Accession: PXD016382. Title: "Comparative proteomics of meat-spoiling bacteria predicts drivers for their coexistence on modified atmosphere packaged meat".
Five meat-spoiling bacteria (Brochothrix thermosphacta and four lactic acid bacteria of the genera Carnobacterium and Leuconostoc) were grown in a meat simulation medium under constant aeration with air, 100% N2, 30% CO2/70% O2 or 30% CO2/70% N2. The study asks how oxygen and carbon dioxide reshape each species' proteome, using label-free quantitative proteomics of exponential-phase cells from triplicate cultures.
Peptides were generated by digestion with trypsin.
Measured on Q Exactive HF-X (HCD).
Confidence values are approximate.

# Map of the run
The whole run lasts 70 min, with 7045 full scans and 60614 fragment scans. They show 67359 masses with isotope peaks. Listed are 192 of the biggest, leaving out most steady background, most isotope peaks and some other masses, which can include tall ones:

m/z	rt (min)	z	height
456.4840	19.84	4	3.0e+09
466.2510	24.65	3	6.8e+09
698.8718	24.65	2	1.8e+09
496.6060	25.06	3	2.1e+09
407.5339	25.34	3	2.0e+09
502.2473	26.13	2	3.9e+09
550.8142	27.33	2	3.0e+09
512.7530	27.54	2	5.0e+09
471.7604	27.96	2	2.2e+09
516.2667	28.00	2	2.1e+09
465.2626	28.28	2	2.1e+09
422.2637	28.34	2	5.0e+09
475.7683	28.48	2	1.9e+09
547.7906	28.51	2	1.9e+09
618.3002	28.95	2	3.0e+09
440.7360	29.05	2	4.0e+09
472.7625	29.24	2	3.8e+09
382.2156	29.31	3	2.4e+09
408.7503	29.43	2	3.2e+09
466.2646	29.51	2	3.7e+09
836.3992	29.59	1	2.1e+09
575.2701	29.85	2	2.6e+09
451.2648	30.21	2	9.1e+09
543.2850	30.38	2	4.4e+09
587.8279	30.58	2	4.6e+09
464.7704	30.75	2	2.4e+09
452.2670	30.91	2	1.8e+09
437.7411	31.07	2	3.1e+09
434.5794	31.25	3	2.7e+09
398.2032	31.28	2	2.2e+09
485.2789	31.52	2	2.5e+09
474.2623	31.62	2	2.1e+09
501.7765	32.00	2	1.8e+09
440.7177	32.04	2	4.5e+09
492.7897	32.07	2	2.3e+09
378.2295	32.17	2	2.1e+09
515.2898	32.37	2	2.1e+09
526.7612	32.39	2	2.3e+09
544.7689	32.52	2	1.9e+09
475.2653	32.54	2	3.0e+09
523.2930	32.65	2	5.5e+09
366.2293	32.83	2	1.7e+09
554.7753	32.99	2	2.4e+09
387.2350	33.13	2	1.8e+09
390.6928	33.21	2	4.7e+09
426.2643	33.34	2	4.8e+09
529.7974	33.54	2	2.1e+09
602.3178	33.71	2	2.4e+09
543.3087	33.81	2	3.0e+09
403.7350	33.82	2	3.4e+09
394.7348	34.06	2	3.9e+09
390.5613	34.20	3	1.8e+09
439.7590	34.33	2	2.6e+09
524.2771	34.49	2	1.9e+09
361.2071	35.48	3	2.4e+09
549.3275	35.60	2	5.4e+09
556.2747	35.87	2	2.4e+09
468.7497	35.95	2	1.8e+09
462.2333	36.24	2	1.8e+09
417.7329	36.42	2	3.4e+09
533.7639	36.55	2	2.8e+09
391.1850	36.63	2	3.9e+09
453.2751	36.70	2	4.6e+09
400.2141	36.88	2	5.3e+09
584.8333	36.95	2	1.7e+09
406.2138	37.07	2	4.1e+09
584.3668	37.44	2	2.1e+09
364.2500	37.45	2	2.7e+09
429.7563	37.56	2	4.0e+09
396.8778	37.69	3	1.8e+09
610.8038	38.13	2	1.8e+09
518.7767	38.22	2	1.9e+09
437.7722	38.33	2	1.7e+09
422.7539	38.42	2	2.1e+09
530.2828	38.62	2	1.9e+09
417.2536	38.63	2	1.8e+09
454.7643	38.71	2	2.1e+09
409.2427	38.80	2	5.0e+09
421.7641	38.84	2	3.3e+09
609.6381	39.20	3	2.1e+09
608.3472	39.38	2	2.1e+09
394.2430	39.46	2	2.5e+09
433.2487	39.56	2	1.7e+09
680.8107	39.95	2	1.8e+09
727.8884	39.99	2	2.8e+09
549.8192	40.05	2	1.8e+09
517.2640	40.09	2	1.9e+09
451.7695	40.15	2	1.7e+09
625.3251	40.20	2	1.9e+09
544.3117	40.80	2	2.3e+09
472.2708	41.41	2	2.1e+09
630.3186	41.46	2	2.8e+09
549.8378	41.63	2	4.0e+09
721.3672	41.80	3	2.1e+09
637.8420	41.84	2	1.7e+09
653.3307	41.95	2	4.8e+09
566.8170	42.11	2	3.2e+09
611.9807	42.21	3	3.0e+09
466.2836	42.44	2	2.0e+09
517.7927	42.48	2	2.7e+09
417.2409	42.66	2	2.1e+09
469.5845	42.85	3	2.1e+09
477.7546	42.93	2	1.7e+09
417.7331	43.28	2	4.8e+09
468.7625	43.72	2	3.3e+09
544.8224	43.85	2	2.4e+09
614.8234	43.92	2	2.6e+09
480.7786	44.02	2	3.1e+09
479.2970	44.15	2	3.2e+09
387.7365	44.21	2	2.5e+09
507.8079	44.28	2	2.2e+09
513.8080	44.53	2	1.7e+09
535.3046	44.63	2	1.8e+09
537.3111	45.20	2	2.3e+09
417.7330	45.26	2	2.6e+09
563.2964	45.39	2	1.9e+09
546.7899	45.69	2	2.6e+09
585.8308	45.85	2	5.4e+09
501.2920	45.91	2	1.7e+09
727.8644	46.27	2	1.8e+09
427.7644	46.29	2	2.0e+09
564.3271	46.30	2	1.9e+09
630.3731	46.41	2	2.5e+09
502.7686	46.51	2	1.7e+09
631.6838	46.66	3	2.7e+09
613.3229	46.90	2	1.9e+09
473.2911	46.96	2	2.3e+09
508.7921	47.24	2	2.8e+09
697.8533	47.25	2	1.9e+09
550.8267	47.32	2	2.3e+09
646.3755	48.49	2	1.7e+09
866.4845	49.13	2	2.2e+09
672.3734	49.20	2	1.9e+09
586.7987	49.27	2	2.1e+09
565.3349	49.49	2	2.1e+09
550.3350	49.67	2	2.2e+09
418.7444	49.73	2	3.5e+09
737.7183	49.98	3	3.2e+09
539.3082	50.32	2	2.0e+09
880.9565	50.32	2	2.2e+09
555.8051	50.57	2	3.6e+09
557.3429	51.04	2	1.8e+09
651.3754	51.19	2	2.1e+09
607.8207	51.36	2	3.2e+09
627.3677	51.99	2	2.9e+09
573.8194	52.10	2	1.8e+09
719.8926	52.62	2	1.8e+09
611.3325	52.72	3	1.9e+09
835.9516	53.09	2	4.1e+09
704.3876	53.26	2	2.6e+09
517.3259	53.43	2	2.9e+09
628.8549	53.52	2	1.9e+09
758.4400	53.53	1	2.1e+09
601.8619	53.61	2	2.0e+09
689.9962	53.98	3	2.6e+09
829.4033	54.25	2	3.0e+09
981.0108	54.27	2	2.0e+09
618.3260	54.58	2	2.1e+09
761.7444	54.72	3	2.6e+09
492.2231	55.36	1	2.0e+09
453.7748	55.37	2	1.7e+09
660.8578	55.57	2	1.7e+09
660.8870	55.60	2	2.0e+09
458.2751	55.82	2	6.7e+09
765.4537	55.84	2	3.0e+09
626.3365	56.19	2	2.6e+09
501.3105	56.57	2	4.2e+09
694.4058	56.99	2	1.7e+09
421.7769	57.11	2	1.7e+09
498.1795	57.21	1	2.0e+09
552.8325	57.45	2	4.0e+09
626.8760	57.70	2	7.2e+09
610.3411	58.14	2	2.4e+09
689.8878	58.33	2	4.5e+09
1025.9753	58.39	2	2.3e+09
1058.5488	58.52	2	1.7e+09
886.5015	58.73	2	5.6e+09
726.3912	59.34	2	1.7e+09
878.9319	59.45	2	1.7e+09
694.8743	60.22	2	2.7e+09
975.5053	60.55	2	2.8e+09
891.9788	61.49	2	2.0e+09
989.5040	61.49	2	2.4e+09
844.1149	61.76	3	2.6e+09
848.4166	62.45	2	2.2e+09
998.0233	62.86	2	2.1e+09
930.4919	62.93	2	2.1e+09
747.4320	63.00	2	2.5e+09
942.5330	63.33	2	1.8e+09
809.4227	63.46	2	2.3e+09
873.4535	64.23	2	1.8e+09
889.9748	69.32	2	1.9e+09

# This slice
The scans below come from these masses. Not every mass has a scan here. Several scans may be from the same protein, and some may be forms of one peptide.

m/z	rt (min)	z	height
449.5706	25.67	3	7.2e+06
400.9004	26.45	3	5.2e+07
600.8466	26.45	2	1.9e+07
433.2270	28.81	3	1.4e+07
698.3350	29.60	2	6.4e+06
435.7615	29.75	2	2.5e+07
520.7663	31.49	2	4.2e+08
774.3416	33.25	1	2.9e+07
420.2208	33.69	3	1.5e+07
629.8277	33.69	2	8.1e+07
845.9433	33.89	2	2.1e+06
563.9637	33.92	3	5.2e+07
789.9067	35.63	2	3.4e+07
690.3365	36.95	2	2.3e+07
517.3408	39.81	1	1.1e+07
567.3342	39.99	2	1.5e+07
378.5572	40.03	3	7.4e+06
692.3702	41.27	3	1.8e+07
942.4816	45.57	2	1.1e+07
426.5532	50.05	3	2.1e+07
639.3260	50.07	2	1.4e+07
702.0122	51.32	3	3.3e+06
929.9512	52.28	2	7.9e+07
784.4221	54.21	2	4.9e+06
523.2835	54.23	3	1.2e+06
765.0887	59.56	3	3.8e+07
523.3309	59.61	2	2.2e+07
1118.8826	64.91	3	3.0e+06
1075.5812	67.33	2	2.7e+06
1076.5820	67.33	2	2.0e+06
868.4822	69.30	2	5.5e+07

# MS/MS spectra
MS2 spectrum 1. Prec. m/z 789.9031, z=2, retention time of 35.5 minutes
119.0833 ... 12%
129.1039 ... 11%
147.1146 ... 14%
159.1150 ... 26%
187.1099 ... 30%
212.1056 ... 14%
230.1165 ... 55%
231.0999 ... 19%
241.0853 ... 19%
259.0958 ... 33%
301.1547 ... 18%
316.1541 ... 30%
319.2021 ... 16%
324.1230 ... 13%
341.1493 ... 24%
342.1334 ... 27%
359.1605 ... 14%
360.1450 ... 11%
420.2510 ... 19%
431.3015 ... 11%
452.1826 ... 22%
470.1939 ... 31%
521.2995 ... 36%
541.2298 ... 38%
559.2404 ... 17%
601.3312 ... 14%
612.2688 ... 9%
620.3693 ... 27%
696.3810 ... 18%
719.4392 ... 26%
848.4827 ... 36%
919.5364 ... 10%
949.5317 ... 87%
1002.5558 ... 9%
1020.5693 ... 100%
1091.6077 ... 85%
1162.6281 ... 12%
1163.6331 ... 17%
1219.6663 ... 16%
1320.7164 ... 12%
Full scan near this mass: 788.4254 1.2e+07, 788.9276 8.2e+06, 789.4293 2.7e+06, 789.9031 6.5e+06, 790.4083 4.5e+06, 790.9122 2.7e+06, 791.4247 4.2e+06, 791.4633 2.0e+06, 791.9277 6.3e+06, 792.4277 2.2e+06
Candidate peptides:
1. EETQAATEVVTTTAK (prob. 0.90)
Fragment assignments: 129.1039 y1-H2O, 147.1146 y1, 212.1056 TQ-H2O internal, 230.1165 TQ internal, 231.0999 a2, 241.0853 b2-H2O, 259.0958 b2, 301.1547 TQA internal, 319.2021 y3, 341.1493 ETQ-H2O internal, 342.1334 b3-H2O, 359.1605 ETQ internal, 360.1450 b3, 420.2510 y4, 470.1939 b4-H2O, 521.2995 y5, 541.2298 b5-H2O, 559.2404 b5, 601.3312 y12-H2O^2, 612.2688 b6-H2O, 620.3693 y6, 719.4392 y7, 848.4827 y8, 949.5317 y9, 1002.5558 y10-H2O, 1020.5693 y10, 1091.6077 y11, 1219.6663 y12, 1320.7164 y13

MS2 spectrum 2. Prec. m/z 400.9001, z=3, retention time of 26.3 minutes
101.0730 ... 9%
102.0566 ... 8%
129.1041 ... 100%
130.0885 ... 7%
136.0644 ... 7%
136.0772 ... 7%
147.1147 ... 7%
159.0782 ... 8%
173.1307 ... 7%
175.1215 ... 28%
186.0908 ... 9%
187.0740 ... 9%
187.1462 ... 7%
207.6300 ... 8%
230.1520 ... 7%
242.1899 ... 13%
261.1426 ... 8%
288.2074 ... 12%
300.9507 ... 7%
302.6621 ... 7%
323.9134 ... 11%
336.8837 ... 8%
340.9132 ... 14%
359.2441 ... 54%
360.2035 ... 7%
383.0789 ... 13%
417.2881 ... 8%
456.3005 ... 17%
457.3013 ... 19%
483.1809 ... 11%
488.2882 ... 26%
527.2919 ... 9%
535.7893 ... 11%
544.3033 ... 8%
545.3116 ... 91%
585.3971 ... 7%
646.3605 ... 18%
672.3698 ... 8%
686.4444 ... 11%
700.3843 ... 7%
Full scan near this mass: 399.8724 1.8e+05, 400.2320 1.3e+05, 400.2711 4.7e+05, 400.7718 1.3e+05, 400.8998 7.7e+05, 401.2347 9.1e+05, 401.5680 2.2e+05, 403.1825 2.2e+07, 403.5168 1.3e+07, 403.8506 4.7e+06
Candidate peptides:
1. LKANQTGEALR (prob. 0.99)
Fragment assignments: 101.0730 Imm-Q, 102.0566 Imm-E, 159.0782 TG internal, 175.1215 y1, 186.0908 AN internal, 187.0740 GE internal, 242.1899 b2, 288.2074 y2, 359.2441 y3, 488.2882 y4, 535.7893 y10-NH3^2, 544.3033 y10^2, 545.3116 y5, 646.3605 y6

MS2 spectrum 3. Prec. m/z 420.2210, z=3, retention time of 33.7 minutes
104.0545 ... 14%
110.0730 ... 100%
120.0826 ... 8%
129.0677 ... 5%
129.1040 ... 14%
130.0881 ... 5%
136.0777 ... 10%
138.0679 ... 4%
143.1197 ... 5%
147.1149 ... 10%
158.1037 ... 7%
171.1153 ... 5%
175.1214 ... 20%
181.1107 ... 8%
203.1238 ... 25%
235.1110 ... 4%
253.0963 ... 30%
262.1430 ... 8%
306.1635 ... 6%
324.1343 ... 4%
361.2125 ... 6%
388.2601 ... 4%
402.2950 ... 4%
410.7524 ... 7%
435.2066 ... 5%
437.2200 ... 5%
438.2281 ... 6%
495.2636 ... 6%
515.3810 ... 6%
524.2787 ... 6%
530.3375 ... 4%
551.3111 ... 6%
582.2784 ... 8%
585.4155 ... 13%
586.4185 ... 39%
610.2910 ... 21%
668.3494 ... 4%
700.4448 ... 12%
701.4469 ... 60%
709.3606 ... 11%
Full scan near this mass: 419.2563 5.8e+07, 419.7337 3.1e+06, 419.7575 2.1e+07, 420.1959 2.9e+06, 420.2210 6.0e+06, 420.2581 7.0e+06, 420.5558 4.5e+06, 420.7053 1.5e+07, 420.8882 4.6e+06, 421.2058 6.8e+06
Candidate peptides:
1. AKDFATTYVDK (prob. 0.90)
Fragment assignments: 120.0826 Imm-F, 129.1040 y1-H2O, 130.0881 y1-NH3, 136.0777 Imm-Y, 147.1149 y1, 181.1107 y3^2, 262.1430 y2, 361.2125 y3, 524.2787 y4
Another precursor seems to contribute: HDAIILR (2+), giving 175.1214 y1, 253.0963 b2, 324.1343 b3, 437.2200 b4, 585.4155 y5, 700.4448 y6

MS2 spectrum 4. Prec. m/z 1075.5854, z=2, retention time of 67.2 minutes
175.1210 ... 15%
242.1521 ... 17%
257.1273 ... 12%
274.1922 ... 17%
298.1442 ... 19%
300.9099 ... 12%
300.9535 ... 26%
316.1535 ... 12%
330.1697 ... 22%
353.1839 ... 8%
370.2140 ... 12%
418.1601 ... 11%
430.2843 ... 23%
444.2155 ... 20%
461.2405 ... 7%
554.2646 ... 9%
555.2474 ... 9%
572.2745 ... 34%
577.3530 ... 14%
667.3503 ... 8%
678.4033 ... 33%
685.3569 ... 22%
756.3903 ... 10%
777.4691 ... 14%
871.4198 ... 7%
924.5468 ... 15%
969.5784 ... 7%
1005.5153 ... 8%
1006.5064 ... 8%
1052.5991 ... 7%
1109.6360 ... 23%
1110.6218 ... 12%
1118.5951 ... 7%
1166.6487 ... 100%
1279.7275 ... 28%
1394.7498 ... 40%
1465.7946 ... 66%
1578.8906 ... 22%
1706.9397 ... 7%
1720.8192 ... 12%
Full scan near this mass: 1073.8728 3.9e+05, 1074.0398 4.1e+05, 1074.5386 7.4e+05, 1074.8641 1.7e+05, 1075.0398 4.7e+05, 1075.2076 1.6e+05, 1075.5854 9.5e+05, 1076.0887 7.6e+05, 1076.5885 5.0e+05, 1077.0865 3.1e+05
Candidate peptides:
1. DSLQQIADLGGQFVTFGVVR (prob. 0.99)
Fragment assignments: 175.1210 y1, 242.1521 LQ internal, 257.1273 QQ internal, 274.1922 y2, 298.1442 b3-H2O, 316.1535 b3, 370.2140 LQQ internal, 430.2843 y4, 444.2155 b4, 554.2646 b5-H2O, 555.2474 b5-NH3, 572.2745 b5, 577.3530 y5, 667.3503 b6-H2O, 678.4033 y6, 685.3569 b6, 756.3903 b7, 777.4691 y7, 871.4198 b8, 924.5468 y8, 1052.5991 y9, 1109.6360 y10, 1166.6487 y11, 1279.7275 y12, 1394.7498 y13, 1465.7946 y14, 1578.8906 y15, 1706.9397 y16

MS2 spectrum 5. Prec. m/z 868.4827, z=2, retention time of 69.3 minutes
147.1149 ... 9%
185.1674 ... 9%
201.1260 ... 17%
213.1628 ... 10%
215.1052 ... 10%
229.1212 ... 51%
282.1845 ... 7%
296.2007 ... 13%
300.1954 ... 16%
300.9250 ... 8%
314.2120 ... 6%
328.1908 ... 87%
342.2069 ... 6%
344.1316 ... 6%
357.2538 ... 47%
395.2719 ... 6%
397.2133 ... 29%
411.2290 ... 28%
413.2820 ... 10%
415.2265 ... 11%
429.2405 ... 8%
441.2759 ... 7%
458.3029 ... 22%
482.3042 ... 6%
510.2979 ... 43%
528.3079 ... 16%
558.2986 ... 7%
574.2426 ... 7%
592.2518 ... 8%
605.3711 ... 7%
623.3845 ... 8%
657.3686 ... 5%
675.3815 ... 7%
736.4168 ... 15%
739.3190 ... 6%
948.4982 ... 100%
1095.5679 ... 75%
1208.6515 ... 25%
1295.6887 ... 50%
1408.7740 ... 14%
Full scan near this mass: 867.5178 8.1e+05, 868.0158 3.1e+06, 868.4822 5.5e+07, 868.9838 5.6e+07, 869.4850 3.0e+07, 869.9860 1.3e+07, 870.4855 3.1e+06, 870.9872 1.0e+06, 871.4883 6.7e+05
Candidate peptides:
1. IDVLSLFPDMFTPLK (prob. 0.99)
Fragment assignments: 147.1149 y1, 185.1674 VL-CO internal, 201.1260 a2, 213.1628 VL internal, 215.1052 DV internal, 229.1212 b2, 296.2007 LSL-H2O internal, 300.1954 a3, 314.2120 LSL internal, 328.1908 b3, 344.1316 PDM internal, 357.2538 y3, 413.2820 a4, 415.2265 DVLS internal, 441.2759 b4, 458.3029 y4, 510.2979 b5-H2O, 528.3079 b5, 592.2518 PDMFT internal, 605.3711 y5, 623.3845 b6-H2O, 736.4168 y6, 948.4982 y8, 1095.5679 y9, 1208.6515 y10, 1295.6887 y11, 1408.7740 y12

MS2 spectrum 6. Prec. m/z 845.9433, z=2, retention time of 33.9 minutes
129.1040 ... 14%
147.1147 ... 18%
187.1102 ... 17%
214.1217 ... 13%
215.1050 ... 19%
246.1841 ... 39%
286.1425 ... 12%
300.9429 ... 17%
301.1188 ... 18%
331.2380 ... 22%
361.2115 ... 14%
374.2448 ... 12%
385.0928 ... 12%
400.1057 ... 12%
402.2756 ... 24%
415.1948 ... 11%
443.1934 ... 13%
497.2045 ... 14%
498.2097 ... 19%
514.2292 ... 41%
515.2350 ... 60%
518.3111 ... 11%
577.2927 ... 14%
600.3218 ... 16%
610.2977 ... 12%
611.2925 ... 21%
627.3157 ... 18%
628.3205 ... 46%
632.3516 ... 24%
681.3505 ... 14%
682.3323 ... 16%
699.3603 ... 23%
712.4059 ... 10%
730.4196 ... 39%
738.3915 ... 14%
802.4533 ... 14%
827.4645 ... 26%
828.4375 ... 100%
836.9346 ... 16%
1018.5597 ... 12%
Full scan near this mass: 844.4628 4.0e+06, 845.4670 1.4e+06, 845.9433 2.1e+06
Candidate peptides:
1. DVAEEKVDKVTDDVK selected as M+1 (prob. 0.99)
Fragment assignments: 129.1040 y1-H2O, 147.1147 y1, 187.1102 a2, 215.1050 b2, 246.1841 y2, 286.1425 b3, 361.2115 y3, 577.2927 y5, 738.3915 y13^2, 836.9346 p-NH3^2, 1018.5597 y9

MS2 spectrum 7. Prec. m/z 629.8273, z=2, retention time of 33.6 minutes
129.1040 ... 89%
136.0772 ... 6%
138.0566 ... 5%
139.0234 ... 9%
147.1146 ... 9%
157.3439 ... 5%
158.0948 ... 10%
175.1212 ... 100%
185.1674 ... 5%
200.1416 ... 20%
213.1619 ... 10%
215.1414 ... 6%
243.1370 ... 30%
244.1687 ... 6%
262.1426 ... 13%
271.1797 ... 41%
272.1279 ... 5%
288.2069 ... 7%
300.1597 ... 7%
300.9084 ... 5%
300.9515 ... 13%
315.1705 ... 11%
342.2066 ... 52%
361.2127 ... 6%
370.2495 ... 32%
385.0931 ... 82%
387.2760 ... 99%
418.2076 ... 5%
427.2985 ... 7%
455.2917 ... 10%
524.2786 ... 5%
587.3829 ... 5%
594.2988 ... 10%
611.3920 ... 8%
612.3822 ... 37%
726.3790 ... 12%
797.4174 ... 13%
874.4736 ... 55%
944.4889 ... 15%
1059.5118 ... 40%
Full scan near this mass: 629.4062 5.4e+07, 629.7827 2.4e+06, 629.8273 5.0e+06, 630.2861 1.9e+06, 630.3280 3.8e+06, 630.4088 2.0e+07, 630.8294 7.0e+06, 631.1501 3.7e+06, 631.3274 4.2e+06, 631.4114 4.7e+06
The same neutral mass as scan 3, at another charge and at about the same time. The peaks in common include scan 3's y1, y2, y3 and y4.
Candidate peptides:
1. AKDFATTYVDK (prob. 0.99)
Fragment assignments: 129.1040 y1-H2O, 136.0772 Imm-Y, 147.1146 y1, 200.1416 b2, 262.1426 y2, 315.1705 b3, 361.2127 y3, 524.2786 y4, 726.3790 y6, 797.4174 y7, 944.4889 y8, 1059.5118 y9

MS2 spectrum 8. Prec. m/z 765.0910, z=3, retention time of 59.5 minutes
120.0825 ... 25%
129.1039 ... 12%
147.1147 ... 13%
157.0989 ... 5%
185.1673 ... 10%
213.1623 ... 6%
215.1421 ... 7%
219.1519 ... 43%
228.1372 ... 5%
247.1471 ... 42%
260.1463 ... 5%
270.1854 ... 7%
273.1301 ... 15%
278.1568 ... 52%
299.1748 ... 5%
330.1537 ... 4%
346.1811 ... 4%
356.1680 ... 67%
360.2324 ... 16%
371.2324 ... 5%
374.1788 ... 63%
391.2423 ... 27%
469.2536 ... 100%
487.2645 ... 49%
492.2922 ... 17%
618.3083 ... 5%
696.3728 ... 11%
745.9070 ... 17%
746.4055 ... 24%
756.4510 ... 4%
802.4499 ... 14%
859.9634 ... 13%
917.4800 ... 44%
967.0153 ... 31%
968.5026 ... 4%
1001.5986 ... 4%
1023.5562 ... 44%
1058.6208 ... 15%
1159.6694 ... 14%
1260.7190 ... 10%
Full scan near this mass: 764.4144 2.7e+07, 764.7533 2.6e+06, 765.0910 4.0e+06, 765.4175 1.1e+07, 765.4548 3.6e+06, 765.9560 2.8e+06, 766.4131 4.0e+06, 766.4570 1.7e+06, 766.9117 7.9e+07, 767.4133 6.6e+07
Candidate peptides: unassigned

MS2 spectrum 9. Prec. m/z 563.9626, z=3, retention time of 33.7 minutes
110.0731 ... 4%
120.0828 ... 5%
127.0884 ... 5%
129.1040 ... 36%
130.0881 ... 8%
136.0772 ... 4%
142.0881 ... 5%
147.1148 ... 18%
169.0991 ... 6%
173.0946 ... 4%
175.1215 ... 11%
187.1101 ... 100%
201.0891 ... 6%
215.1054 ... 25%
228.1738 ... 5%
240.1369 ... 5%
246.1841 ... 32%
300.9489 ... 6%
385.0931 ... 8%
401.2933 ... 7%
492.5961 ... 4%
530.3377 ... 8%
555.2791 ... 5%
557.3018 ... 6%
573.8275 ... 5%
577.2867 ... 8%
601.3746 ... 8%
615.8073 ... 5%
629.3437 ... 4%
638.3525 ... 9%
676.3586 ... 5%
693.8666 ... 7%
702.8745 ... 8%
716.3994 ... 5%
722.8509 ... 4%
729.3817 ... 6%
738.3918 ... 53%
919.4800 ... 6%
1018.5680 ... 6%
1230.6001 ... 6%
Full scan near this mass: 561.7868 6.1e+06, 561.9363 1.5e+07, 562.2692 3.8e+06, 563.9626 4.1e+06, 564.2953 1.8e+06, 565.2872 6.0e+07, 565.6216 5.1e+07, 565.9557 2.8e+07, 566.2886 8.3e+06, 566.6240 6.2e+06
Candidate peptides:
1. DVAEEKVDKVTDDVK (prob. 0.99)
Fragment assignments: 129.1040 y1-H2O, 130.0881 y1-NH3, 147.1148 y1, 173.0946 AE-CO internal, 187.1101 a2, 201.0891 AE internal, 215.1054 b2, 228.1738 y2-H2O, 246.1841 y2, 492.5961 y13^3, 557.3018 b10^2, 573.8275 y10^2, 577.2867 y5, 629.3437 y11-H2O^2, 638.3525 y11^2, 676.3586 y6, 693.8666 y12-H2O^2, 702.8745 y12^2, 722.8509 b13^2, 729.3817 y13-H2O^2, 738.3918 y13^2, 919.4800 y8

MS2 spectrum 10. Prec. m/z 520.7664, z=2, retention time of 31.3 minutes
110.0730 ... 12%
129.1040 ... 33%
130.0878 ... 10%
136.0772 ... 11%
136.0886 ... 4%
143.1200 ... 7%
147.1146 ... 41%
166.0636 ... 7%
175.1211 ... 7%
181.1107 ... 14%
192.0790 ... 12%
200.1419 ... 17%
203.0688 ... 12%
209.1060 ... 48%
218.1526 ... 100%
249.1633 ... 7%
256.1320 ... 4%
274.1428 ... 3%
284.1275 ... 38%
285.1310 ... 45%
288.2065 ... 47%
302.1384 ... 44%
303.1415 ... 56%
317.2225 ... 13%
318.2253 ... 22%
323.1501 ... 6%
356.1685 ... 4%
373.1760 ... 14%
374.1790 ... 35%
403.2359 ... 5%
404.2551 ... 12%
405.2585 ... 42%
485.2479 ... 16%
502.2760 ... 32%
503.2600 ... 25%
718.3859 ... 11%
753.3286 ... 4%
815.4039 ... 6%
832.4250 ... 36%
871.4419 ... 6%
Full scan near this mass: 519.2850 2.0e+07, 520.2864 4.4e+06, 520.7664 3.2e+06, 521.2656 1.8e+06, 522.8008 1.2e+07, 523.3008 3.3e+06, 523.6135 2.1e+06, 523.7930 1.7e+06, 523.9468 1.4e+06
Candidate peptides:
1. AHNSLDDLR (prob. 0.99)
Fragment assignments: 110.0730 Imm-H, 175.1211 y1, 181.1107 a2, 209.1060 b2, 288.2065 y2, 323.1501 b3, 403.2359 y3, 485.2479 y8^2, 718.3859 y6, 753.3286 b7, 815.4039 y7-NH3, 832.4250 y7

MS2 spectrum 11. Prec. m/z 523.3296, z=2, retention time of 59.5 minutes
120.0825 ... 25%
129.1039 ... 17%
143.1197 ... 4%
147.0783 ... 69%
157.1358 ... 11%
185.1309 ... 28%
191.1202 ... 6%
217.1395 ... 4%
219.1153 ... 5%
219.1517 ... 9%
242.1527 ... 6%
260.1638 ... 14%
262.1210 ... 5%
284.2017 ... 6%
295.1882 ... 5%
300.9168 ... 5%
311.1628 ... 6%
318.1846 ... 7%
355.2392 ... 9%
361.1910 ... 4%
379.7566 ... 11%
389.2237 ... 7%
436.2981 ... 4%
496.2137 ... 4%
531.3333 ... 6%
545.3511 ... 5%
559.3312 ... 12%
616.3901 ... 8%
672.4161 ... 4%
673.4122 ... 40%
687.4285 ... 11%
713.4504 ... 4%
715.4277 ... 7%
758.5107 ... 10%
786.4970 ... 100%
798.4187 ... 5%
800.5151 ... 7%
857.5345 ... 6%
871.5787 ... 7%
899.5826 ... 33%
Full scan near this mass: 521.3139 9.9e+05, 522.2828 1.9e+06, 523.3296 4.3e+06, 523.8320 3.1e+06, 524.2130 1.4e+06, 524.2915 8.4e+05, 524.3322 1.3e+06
Candidate peptides:
1. VKGFLAGILAG (prob. 0.98)
Fragment assignments: 120.0825 Imm-F, 147.0783 y2, 157.1358 LA-CO internal, 185.1309 LA internal, 242.1527 y3-H2O, 260.1638 y3, 284.2017 GIL internal, 318.1846 GFL internal, 355.2392 y4-H2O, 389.2237 GFLA internal, 545.3511 b5, 616.3901 b6, 673.4122 b7, 786.4970 b8, 899.5826 b9

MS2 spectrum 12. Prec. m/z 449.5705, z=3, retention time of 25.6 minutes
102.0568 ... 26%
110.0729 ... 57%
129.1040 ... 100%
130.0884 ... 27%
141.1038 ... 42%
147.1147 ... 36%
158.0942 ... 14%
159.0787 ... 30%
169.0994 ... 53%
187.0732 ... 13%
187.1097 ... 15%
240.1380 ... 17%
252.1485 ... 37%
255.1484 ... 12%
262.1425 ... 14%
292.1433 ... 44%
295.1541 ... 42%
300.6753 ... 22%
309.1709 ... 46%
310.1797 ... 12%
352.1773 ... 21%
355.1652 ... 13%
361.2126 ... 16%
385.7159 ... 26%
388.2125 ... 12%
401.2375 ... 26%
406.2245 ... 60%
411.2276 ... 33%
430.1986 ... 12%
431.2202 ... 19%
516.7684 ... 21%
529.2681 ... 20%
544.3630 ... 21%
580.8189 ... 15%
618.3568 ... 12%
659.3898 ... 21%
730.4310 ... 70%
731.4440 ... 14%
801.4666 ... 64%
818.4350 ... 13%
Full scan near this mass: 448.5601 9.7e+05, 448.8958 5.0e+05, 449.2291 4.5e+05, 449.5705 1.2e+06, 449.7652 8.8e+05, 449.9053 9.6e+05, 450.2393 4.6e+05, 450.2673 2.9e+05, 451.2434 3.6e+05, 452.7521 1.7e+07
Candidate peptides:
1. DAKDVAEEKVDK (prob. 0.99)
Fragment assignments: 102.0568 Imm-E, 129.1040 y1-H2O, 130.0884 y1-NH3, 147.1147 y1, 159.0787 a2, 187.0732 b2, 262.1425 y2, 292.1433 b6-NH3^2, 300.6753 y5-H2O^2, 361.2126 y3, 411.2276 y11^3, 430.1986 b4, 516.7684 y9^2, 529.2681 b5, 580.8189 y10^2, 618.3568 y5, 818.4350 y7

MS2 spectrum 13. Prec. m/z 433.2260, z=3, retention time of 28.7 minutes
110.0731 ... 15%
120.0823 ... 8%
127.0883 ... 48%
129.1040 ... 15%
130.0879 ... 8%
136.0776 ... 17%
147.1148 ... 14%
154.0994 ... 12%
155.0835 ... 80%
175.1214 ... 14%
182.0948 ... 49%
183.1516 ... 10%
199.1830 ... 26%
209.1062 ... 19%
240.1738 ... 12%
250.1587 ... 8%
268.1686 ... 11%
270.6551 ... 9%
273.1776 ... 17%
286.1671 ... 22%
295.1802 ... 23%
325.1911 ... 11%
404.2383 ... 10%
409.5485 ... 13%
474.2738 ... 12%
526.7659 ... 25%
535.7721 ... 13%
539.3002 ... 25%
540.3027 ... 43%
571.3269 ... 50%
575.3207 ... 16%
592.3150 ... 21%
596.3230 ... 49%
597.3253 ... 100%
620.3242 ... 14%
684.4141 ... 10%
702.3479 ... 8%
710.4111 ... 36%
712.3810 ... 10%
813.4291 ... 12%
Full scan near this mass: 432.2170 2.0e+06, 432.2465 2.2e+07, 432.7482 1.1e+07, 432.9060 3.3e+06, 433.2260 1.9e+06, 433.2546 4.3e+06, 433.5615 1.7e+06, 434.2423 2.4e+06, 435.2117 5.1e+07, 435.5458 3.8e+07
Candidate peptides:
1. AHNSLDDLREK (prob. 0.90)
Fragment assignments: 110.0731 Imm-H, 130.0879 y1-NH3, 147.1148 y1, 209.1062 b2, 273.1776 y4^2

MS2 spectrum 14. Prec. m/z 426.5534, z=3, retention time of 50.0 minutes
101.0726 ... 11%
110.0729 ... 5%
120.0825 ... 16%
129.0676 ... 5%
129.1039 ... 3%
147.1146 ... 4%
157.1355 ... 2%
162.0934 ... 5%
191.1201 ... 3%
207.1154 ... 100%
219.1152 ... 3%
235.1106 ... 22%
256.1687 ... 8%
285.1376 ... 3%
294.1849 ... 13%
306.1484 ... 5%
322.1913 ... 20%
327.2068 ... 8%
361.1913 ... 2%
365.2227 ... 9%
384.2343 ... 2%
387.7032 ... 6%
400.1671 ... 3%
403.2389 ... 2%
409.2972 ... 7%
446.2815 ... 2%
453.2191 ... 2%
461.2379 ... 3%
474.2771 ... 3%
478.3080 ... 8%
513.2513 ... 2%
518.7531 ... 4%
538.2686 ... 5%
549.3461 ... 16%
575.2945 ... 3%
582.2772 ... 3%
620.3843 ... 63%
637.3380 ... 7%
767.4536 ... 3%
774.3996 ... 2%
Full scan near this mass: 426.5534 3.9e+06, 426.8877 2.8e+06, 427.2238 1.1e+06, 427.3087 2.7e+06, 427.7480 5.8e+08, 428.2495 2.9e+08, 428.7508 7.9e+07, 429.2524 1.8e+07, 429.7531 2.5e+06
Candidate peptides:
1. GALDFHVTDFR (prob. 0.99)
Fragment assignments: 101.0726 a2, 110.0729 Imm-H, 120.0825 Imm-F, 129.0676 b2, 219.1152 y3^2, 322.1913 y2, 387.7032 y6^2, 400.1671 DFH internal, 461.2379 y7^2, 513.2513 LDFH internal, 518.7531 y8^2, 538.2686 y4, 575.2945 y9^2, 637.3380 y5, 774.3996 y6

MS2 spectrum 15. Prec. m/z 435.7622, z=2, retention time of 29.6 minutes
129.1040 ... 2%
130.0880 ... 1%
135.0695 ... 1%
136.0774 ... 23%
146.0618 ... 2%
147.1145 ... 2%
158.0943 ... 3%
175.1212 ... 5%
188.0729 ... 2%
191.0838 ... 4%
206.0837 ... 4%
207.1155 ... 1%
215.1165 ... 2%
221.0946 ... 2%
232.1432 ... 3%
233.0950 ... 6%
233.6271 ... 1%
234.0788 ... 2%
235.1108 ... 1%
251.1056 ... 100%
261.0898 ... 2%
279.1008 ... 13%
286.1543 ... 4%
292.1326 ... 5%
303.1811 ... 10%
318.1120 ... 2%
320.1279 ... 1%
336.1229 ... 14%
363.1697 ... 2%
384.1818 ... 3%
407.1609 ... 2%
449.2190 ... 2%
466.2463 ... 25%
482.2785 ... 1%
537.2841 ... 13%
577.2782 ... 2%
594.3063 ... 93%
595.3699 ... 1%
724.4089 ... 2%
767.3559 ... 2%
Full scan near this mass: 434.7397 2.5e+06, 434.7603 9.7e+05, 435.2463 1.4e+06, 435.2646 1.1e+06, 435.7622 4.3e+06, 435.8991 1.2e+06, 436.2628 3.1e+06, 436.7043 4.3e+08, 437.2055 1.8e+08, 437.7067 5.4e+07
Candidate peptides:
1. RPDLLEK (prob. 0.85)
Fragment assignments: 129.1040 y1-H2O, 130.0880 y1-NH3, 147.1145 y1, 482.2785 b4, 724.4089 b6

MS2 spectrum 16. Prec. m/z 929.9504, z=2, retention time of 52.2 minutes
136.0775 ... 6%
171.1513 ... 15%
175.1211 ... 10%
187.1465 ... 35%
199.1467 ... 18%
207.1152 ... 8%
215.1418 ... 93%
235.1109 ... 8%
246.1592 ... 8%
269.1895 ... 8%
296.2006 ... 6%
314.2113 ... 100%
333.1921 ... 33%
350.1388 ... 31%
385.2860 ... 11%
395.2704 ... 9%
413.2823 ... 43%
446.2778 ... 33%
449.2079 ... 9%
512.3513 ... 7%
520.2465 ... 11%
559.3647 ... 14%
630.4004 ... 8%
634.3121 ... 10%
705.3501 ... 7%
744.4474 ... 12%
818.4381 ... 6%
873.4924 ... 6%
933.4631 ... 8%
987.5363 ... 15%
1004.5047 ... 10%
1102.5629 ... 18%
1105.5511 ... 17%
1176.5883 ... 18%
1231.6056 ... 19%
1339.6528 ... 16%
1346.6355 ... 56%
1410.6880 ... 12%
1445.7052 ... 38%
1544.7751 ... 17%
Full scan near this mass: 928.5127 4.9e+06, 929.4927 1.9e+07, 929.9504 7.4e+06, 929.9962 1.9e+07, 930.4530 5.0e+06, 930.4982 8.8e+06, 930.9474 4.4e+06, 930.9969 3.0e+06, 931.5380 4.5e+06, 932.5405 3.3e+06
Candidate peptides:
1. AYDVAYATADLAGDVTDK (prob. 0.99)
Fragment assignments: 136.0775 Imm-Y, 207.1152 a2, 235.1109 b2, 350.1388 b3, 449.2079 b4, 520.2465 b5, 634.3121 y6, 705.3501 y7, 818.4381 y8, 933.4631 y9, 1004.5047 y10, 1105.5511 y11, 1176.5883 y12, 1339.6528 y13, 1410.6880 y14
Another precursor seems to contribute: TLVVVDEDNENAILSAR (2+), giving 175.1211 y1, 215.1418 b2, 246.1592 y2, 314.2113 b3, 333.1921 y3, 413.2823 b4, 446.2778 y4, 512.3513 b5, 559.3647 y5, 630.4004 y6, 744.4474 y7, 873.4924 y8, 987.5363 y9, 1102.5629 y10, 1231.6056 y11, 1346.6355 y12, 1445.7052 y13, 1544.7751 y14

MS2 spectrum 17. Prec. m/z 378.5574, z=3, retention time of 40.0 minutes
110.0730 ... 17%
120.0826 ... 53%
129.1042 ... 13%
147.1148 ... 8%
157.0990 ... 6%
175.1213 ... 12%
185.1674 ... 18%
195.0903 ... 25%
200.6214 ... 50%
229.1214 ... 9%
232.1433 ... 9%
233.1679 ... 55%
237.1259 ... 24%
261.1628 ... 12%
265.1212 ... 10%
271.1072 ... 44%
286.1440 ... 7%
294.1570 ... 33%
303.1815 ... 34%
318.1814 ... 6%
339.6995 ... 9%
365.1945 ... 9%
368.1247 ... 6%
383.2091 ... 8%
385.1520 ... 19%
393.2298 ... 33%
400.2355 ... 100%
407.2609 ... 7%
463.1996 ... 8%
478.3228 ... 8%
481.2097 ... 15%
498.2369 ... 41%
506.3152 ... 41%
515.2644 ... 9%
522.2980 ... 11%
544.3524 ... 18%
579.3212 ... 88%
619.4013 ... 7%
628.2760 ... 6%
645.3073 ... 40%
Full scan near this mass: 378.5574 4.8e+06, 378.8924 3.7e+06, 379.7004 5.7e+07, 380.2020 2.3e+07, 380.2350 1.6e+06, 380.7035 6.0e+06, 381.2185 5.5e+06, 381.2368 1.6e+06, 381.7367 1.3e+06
Candidate peptides:
1. GHVVLLDPAGR (prob. 0.99)
Fragment assignments: 110.0730 Imm-H, 175.1213 y1, 195.0903 b2, 200.6214 y4^2, 229.1214 LD internal, 232.1433 y2, 294.1570 b3, 303.1815 y3, 383.2091 y4-NH3, 393.2298 b4, 400.2355 y4, 478.3228 a5, 498.2369 y5-NH3, 506.3152 b5, 515.2644 y5, 619.4013 b6

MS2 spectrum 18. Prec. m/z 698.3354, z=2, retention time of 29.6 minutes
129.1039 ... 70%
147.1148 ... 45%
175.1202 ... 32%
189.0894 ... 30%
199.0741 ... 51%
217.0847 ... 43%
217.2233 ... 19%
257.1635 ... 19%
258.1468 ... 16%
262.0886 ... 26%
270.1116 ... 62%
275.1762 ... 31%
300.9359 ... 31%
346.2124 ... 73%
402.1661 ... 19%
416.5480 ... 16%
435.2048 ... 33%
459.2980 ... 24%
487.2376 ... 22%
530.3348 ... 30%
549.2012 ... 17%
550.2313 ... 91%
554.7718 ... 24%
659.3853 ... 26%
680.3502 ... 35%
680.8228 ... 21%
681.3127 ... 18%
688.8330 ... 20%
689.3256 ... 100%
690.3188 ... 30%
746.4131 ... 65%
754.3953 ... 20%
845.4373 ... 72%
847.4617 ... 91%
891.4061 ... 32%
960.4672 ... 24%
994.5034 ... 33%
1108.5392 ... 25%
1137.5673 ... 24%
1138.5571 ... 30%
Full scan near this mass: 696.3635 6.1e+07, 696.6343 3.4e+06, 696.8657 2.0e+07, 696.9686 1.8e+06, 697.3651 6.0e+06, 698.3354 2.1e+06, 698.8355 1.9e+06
Candidate peptides:
1. DTANM(+15.99)TSEALAQK (prob. 0.99)
Fragment assignments: 129.1039 y1-H2O, 147.1148 y1, 189.0894 a2, 199.0741 b2-H2O, 217.0847 b2, 257.1635 y2-H2O, 258.1468 y2-NH3, 262.0886 NM(+15.99) internal, 270.1116 b3-H2O, 275.1762 y2, 346.2124 y3, 402.1661 b4, 459.2980 y4, 530.3348 y5, 549.2012 b5, 554.7718 y10^2, 659.3853 y6, 689.3256 p-H2O^2, 746.4131 y7, 847.4617 y8, 994.5034 y9, 1108.5392 y10

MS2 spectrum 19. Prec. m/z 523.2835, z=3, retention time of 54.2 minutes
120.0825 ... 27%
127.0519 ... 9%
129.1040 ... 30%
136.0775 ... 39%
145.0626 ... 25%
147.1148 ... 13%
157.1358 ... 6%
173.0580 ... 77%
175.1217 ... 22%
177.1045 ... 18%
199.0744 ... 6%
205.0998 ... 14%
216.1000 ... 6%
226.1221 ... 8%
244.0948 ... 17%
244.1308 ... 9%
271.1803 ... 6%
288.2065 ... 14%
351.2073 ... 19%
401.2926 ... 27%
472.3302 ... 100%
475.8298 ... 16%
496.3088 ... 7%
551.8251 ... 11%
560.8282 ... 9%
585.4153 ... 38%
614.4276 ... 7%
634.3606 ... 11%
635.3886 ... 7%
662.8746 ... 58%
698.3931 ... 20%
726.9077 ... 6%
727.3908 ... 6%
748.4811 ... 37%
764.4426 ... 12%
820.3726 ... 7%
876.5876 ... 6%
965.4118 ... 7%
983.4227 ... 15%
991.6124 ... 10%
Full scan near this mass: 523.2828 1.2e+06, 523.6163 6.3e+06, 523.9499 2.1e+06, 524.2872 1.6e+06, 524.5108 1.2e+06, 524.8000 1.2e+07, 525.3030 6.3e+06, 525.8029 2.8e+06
Candidate peptides:
1. DGAGFEDKYIALLR (prob. 0.99)
Fragment assignments: 120.0825 Imm-F, 136.0775 Imm-Y, 145.0626 a2, 173.0580 b2, 175.1217 y1, 177.1045 GF-CO internal, 205.0998 GF internal, 216.1000 a3, 244.0948 b3, 244.1308 DK internal, 271.1803 y2-NH3, 288.2065 y2, 401.2926 y3, 472.3302 y4, 496.3088 y8^2, 551.8251 y9-H2O^2, 560.8282 y9^2, 585.4153 y5, 634.3606 y10^2, 662.8746 y11^2, 698.3931 y12^2, 726.9077 y13^2, 748.4811 y6, 965.4118 b9-H2O, 983.4227 b9, 991.6124 y8

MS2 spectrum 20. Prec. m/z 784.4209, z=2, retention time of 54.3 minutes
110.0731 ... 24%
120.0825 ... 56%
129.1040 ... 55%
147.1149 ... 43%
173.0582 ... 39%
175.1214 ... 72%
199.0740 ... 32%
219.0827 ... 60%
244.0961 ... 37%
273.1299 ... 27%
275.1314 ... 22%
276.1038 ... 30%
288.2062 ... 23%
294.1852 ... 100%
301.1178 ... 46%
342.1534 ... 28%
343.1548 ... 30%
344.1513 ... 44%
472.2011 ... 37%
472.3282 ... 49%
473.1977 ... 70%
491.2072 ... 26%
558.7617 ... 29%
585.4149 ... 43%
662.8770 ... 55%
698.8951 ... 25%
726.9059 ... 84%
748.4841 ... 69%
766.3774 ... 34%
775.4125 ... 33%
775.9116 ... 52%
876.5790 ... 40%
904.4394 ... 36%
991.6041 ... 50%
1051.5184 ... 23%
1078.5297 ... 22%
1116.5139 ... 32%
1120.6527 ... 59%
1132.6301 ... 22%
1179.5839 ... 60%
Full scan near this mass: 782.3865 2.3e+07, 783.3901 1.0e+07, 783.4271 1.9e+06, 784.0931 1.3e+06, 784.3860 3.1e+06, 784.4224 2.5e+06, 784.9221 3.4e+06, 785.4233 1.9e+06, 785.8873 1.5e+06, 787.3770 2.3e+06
The same neutral mass as scan 19, at another charge and at about the same time. Recurring here: scan 19's y1, y2, y4, y5, y6, y8, y11^2 and y13^2.
Candidate peptides:
1. DGAGFEDKYIALLR (prob. 0.99)
Fragment assignments: 120.0825 Imm-F, 173.0582 b2, 175.1214 y1, 244.0961 b3, 288.2062 y2, 301.1178 b4, 472.3282 y4, 585.4149 y5, 662.8770 y11^2, 726.9059 y13^2, 748.4841 y6, 775.4125 p-H2O^2, 775.9116 p-NH3^2, 876.5790 y7, 991.6041 y8, 1120.6527 y9

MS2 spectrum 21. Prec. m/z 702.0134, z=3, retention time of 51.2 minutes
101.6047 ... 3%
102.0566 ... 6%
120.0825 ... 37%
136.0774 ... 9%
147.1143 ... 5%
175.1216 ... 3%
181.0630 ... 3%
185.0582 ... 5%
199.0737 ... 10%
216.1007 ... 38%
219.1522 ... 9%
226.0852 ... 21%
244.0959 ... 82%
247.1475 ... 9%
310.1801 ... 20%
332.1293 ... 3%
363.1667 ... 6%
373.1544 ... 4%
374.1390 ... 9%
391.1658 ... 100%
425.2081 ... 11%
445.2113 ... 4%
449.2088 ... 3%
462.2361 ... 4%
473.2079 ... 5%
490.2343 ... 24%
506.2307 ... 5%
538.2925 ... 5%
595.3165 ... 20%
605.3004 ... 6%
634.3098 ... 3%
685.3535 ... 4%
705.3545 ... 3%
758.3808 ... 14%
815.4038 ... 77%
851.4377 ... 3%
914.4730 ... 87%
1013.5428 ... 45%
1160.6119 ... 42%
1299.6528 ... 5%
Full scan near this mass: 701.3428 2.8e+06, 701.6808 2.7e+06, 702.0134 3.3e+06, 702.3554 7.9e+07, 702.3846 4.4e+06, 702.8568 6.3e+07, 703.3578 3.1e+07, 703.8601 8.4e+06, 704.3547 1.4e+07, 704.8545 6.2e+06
Candidate peptides:
1. DKAYDVAYATADLAGDVTDK selected as M+2 (prob. 0.30)
Fragment assignments: 136.0774 Imm-Y, 147.1143 y1, 490.2343 b9-H2O^2, 634.3098 y6, 705.3545 y7

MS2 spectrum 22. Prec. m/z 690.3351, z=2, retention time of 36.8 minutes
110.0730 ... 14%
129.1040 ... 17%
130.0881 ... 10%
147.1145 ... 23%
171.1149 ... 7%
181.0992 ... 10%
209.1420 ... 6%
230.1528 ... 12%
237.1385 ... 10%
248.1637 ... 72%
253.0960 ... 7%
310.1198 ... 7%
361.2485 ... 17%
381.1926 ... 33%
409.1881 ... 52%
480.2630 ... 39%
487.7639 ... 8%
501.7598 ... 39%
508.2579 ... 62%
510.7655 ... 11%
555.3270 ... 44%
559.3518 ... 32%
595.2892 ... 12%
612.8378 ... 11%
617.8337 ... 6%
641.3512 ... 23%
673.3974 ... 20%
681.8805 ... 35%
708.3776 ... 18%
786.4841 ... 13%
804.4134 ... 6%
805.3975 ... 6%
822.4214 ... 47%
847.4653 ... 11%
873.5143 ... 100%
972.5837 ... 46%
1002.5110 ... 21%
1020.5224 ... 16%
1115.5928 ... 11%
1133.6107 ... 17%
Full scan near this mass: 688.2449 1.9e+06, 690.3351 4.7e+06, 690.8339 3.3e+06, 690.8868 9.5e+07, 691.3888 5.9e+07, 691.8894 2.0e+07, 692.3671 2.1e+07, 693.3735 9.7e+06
Candidate peptides:
1. DTANMTSEALAQK (prob. 0.60)
Fragment assignments: 129.1040 y1-H2O, 130.0881 y1-NH3, 147.1145 y1, 641.3512 y6-H2O, 847.4653 y8

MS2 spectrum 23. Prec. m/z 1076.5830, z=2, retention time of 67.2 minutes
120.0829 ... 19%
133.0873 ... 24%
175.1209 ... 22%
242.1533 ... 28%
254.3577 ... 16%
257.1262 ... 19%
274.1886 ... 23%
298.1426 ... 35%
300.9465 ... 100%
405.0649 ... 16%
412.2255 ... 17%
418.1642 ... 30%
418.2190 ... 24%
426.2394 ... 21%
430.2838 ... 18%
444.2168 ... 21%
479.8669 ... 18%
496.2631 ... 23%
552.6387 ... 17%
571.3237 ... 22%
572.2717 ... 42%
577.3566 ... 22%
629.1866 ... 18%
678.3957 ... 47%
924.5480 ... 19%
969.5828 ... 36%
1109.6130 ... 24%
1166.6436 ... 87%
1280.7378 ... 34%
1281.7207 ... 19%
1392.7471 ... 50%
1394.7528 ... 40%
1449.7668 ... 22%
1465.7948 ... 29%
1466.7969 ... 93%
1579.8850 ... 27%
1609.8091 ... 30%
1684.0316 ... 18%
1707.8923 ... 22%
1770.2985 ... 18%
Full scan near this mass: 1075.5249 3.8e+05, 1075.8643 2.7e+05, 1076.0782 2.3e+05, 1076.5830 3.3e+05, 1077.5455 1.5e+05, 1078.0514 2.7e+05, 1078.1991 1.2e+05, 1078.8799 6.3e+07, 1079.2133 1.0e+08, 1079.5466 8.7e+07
Candidate peptides:
1. DSLQQIADLGGQFVTFGVVR selected as M+2 (prob. 0.99)
Fragment assignments: 120.0829 Imm-F, 175.1209 y1, 274.1886 y2, 298.1426 b3-H2O, 430.2838 y4, 444.2168 b4, 572.2717 b5, 577.3566 y5, 678.3957 y6, 924.5480 y8, 1109.6130 y10, 1166.6436 y11, 1394.7528 y13, 1465.7948 y14, 1466.7969 y14 isotope

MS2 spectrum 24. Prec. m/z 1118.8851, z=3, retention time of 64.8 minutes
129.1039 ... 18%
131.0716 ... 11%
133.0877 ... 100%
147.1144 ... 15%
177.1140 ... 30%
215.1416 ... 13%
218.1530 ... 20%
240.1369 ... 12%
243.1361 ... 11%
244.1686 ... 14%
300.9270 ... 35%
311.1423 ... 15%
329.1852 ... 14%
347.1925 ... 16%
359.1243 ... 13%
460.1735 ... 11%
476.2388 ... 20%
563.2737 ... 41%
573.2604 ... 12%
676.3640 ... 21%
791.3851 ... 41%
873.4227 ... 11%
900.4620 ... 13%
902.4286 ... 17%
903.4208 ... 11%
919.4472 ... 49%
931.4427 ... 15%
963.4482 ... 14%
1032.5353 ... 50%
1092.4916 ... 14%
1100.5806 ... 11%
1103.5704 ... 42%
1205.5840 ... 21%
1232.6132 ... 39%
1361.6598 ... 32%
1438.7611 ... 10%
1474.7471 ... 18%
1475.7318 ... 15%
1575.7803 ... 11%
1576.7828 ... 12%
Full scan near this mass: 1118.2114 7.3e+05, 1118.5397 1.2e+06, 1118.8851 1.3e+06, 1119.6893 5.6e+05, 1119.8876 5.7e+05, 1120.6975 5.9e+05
Candidate peptides:
1. EKFSNEDIELTQDDLTLEEALQDLSEEAK selected as M+2 (prob. 0.98)
Fragment assignments: 129.1039 y1-H2O, 147.1144 y1, 215.1416 LT internal, 218.1530 y2, 240.1369 b2-H2O, 243.1361 IE internal, 329.1852 y3-H2O, 347.1925 y3, 359.1243 NED internal, 460.1735 TQDD internal, 476.2388 y4, 563.2737 y5, 676.3640 y6, 791.3851 y7, 902.4286 y8-NH3, 919.4472 y8, 931.4427 b16-NH3^2, 963.4482 b8, 1032.5353 y9, 1092.4916 b9, 1103.5704 y10, 1205.5840 b10, 1232.6132 y11, 1361.6598 y12, 1474.7471 y13, 1575.7803 y14, 1576.7828 y14 isotope

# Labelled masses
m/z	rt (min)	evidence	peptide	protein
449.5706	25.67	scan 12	DAKDVAEEKVDK	YtxH domain-containing protein (A0A9Q3XVQ0)
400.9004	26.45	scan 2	LKANQTGEALR	YtxH domain-containing protein (A0A9Q3XVQ0)
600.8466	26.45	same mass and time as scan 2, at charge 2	LKANQTGEALR	YtxH domain-containing protein (A0A9Q3XVQ0)
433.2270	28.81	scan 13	AHNSLDDLREK	YtxH domain-containing protein (A0A9Q3XVQ0)
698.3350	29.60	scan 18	DTANM(+15.99)TSEALAQK	M3 family oligoendopeptidase (A0A9Q3SW36)
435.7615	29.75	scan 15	RPDLLEK	trmD
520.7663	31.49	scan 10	AHNSLDDLR	YtxH domain-containing protein (A0A9Q3XVQ0)
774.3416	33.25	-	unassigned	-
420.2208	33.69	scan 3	AKDFATTYVDK	YtxH domain-containing protein (A0A9Q3XVQ0)
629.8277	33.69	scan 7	AKDFATTYVDK	YtxH domain-containing protein (A0A9Q3XVQ0)
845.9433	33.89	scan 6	DVAEEKVDKVTDDVK selected as M+1	YtxH domain-containing protein (A0A9Q3XVQ0)
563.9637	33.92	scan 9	DVAEEKVDKVTDDVK	YtxH domain-containing protein (A0A9Q3XVQ0)
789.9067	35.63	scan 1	EETQAATEVVTTTAK	YtxH domain-containing protein (A0A9Q3XVQ0)
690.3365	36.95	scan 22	DTANMTSEALAQK (uncertain)	M3 family oligoendopeptidase (A0A9Q3SW36), if the peptide is right
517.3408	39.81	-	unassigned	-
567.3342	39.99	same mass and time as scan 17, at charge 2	GHVVLLDPAGR	trmD
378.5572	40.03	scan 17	GHVVLLDPAGR	trmD
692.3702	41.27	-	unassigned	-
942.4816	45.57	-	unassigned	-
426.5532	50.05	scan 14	GALDFHVTDFR	trmD
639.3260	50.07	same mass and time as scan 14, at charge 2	GALDFHVTDFR	trmD
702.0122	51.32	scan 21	DKAYDVAYATADLAGDVTDK selected as M+2 (only a guess)	YtxH domain-containing protein (A0A9Q3XVQ0), if the peptide is right
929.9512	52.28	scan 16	AYDVAYATADLAGDVTDK	YtxH domain-containing protein (A0A9Q3XVQ0)
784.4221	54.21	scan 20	DGAGFEDKYIALLR	M3 family oligoendopeptidase (A0A9Q3SW36)
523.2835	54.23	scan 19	DGAGFEDKYIALLR	M3 family oligoendopeptidase (A0A9Q3SW36)
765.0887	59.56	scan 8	unassigned	-
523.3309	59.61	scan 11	VKGFLAGILAG	YtxH domain-containing protein (A0A9Q3XVQ0)
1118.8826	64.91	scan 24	EKFSNEDIELTQDDLTLEEALQDLSEEAK selected as M+2	YtxH domain-containing protein (A0A9Q3XVQ0)
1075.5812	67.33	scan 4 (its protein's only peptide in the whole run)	DSLQQIADLGGQFVTFGVVR	Copper homeostasis protein cutC homolog (A0ABP2B5A2) (rests on one peptide)
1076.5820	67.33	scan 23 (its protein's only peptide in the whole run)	DSLQQIADLGGQFVTFGVVR selected as M+2	Copper homeostasis protein cutC homolog (A0ABP2B5A2) (rests on one peptide)
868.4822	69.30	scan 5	IDVLSLFPDMFTPLK	trmD

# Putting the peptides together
- Scans 1, 2, 3, 6, 7, 9, 10, 11, 12, 13, 16 and 24: 10 peptides of YtxH domain-containing protein (C122C_1006, A0A9Q3XVQ0). These scans cover residues 4-14, 34-44, 47-64 and 105-186 of its 196 residues. Scan 21 may belong here too.
- Scans 5, 14, 15 and 17: 4 peptides of tRNA (guanine-N(1)-)-methyltransferase (trmD, A0AB35FYR1). These scans cover residues 3-17, 28-38, 81-91 and 218-224 of its 241 residues.
- Scans 18, 19 and 20: 2 peptides of M3 family oligoendopeptidase (C122C_0858, A0A9Q3SW36). These scans cover residues 539-565 of its 599 residues. Scan 22 may belong here too.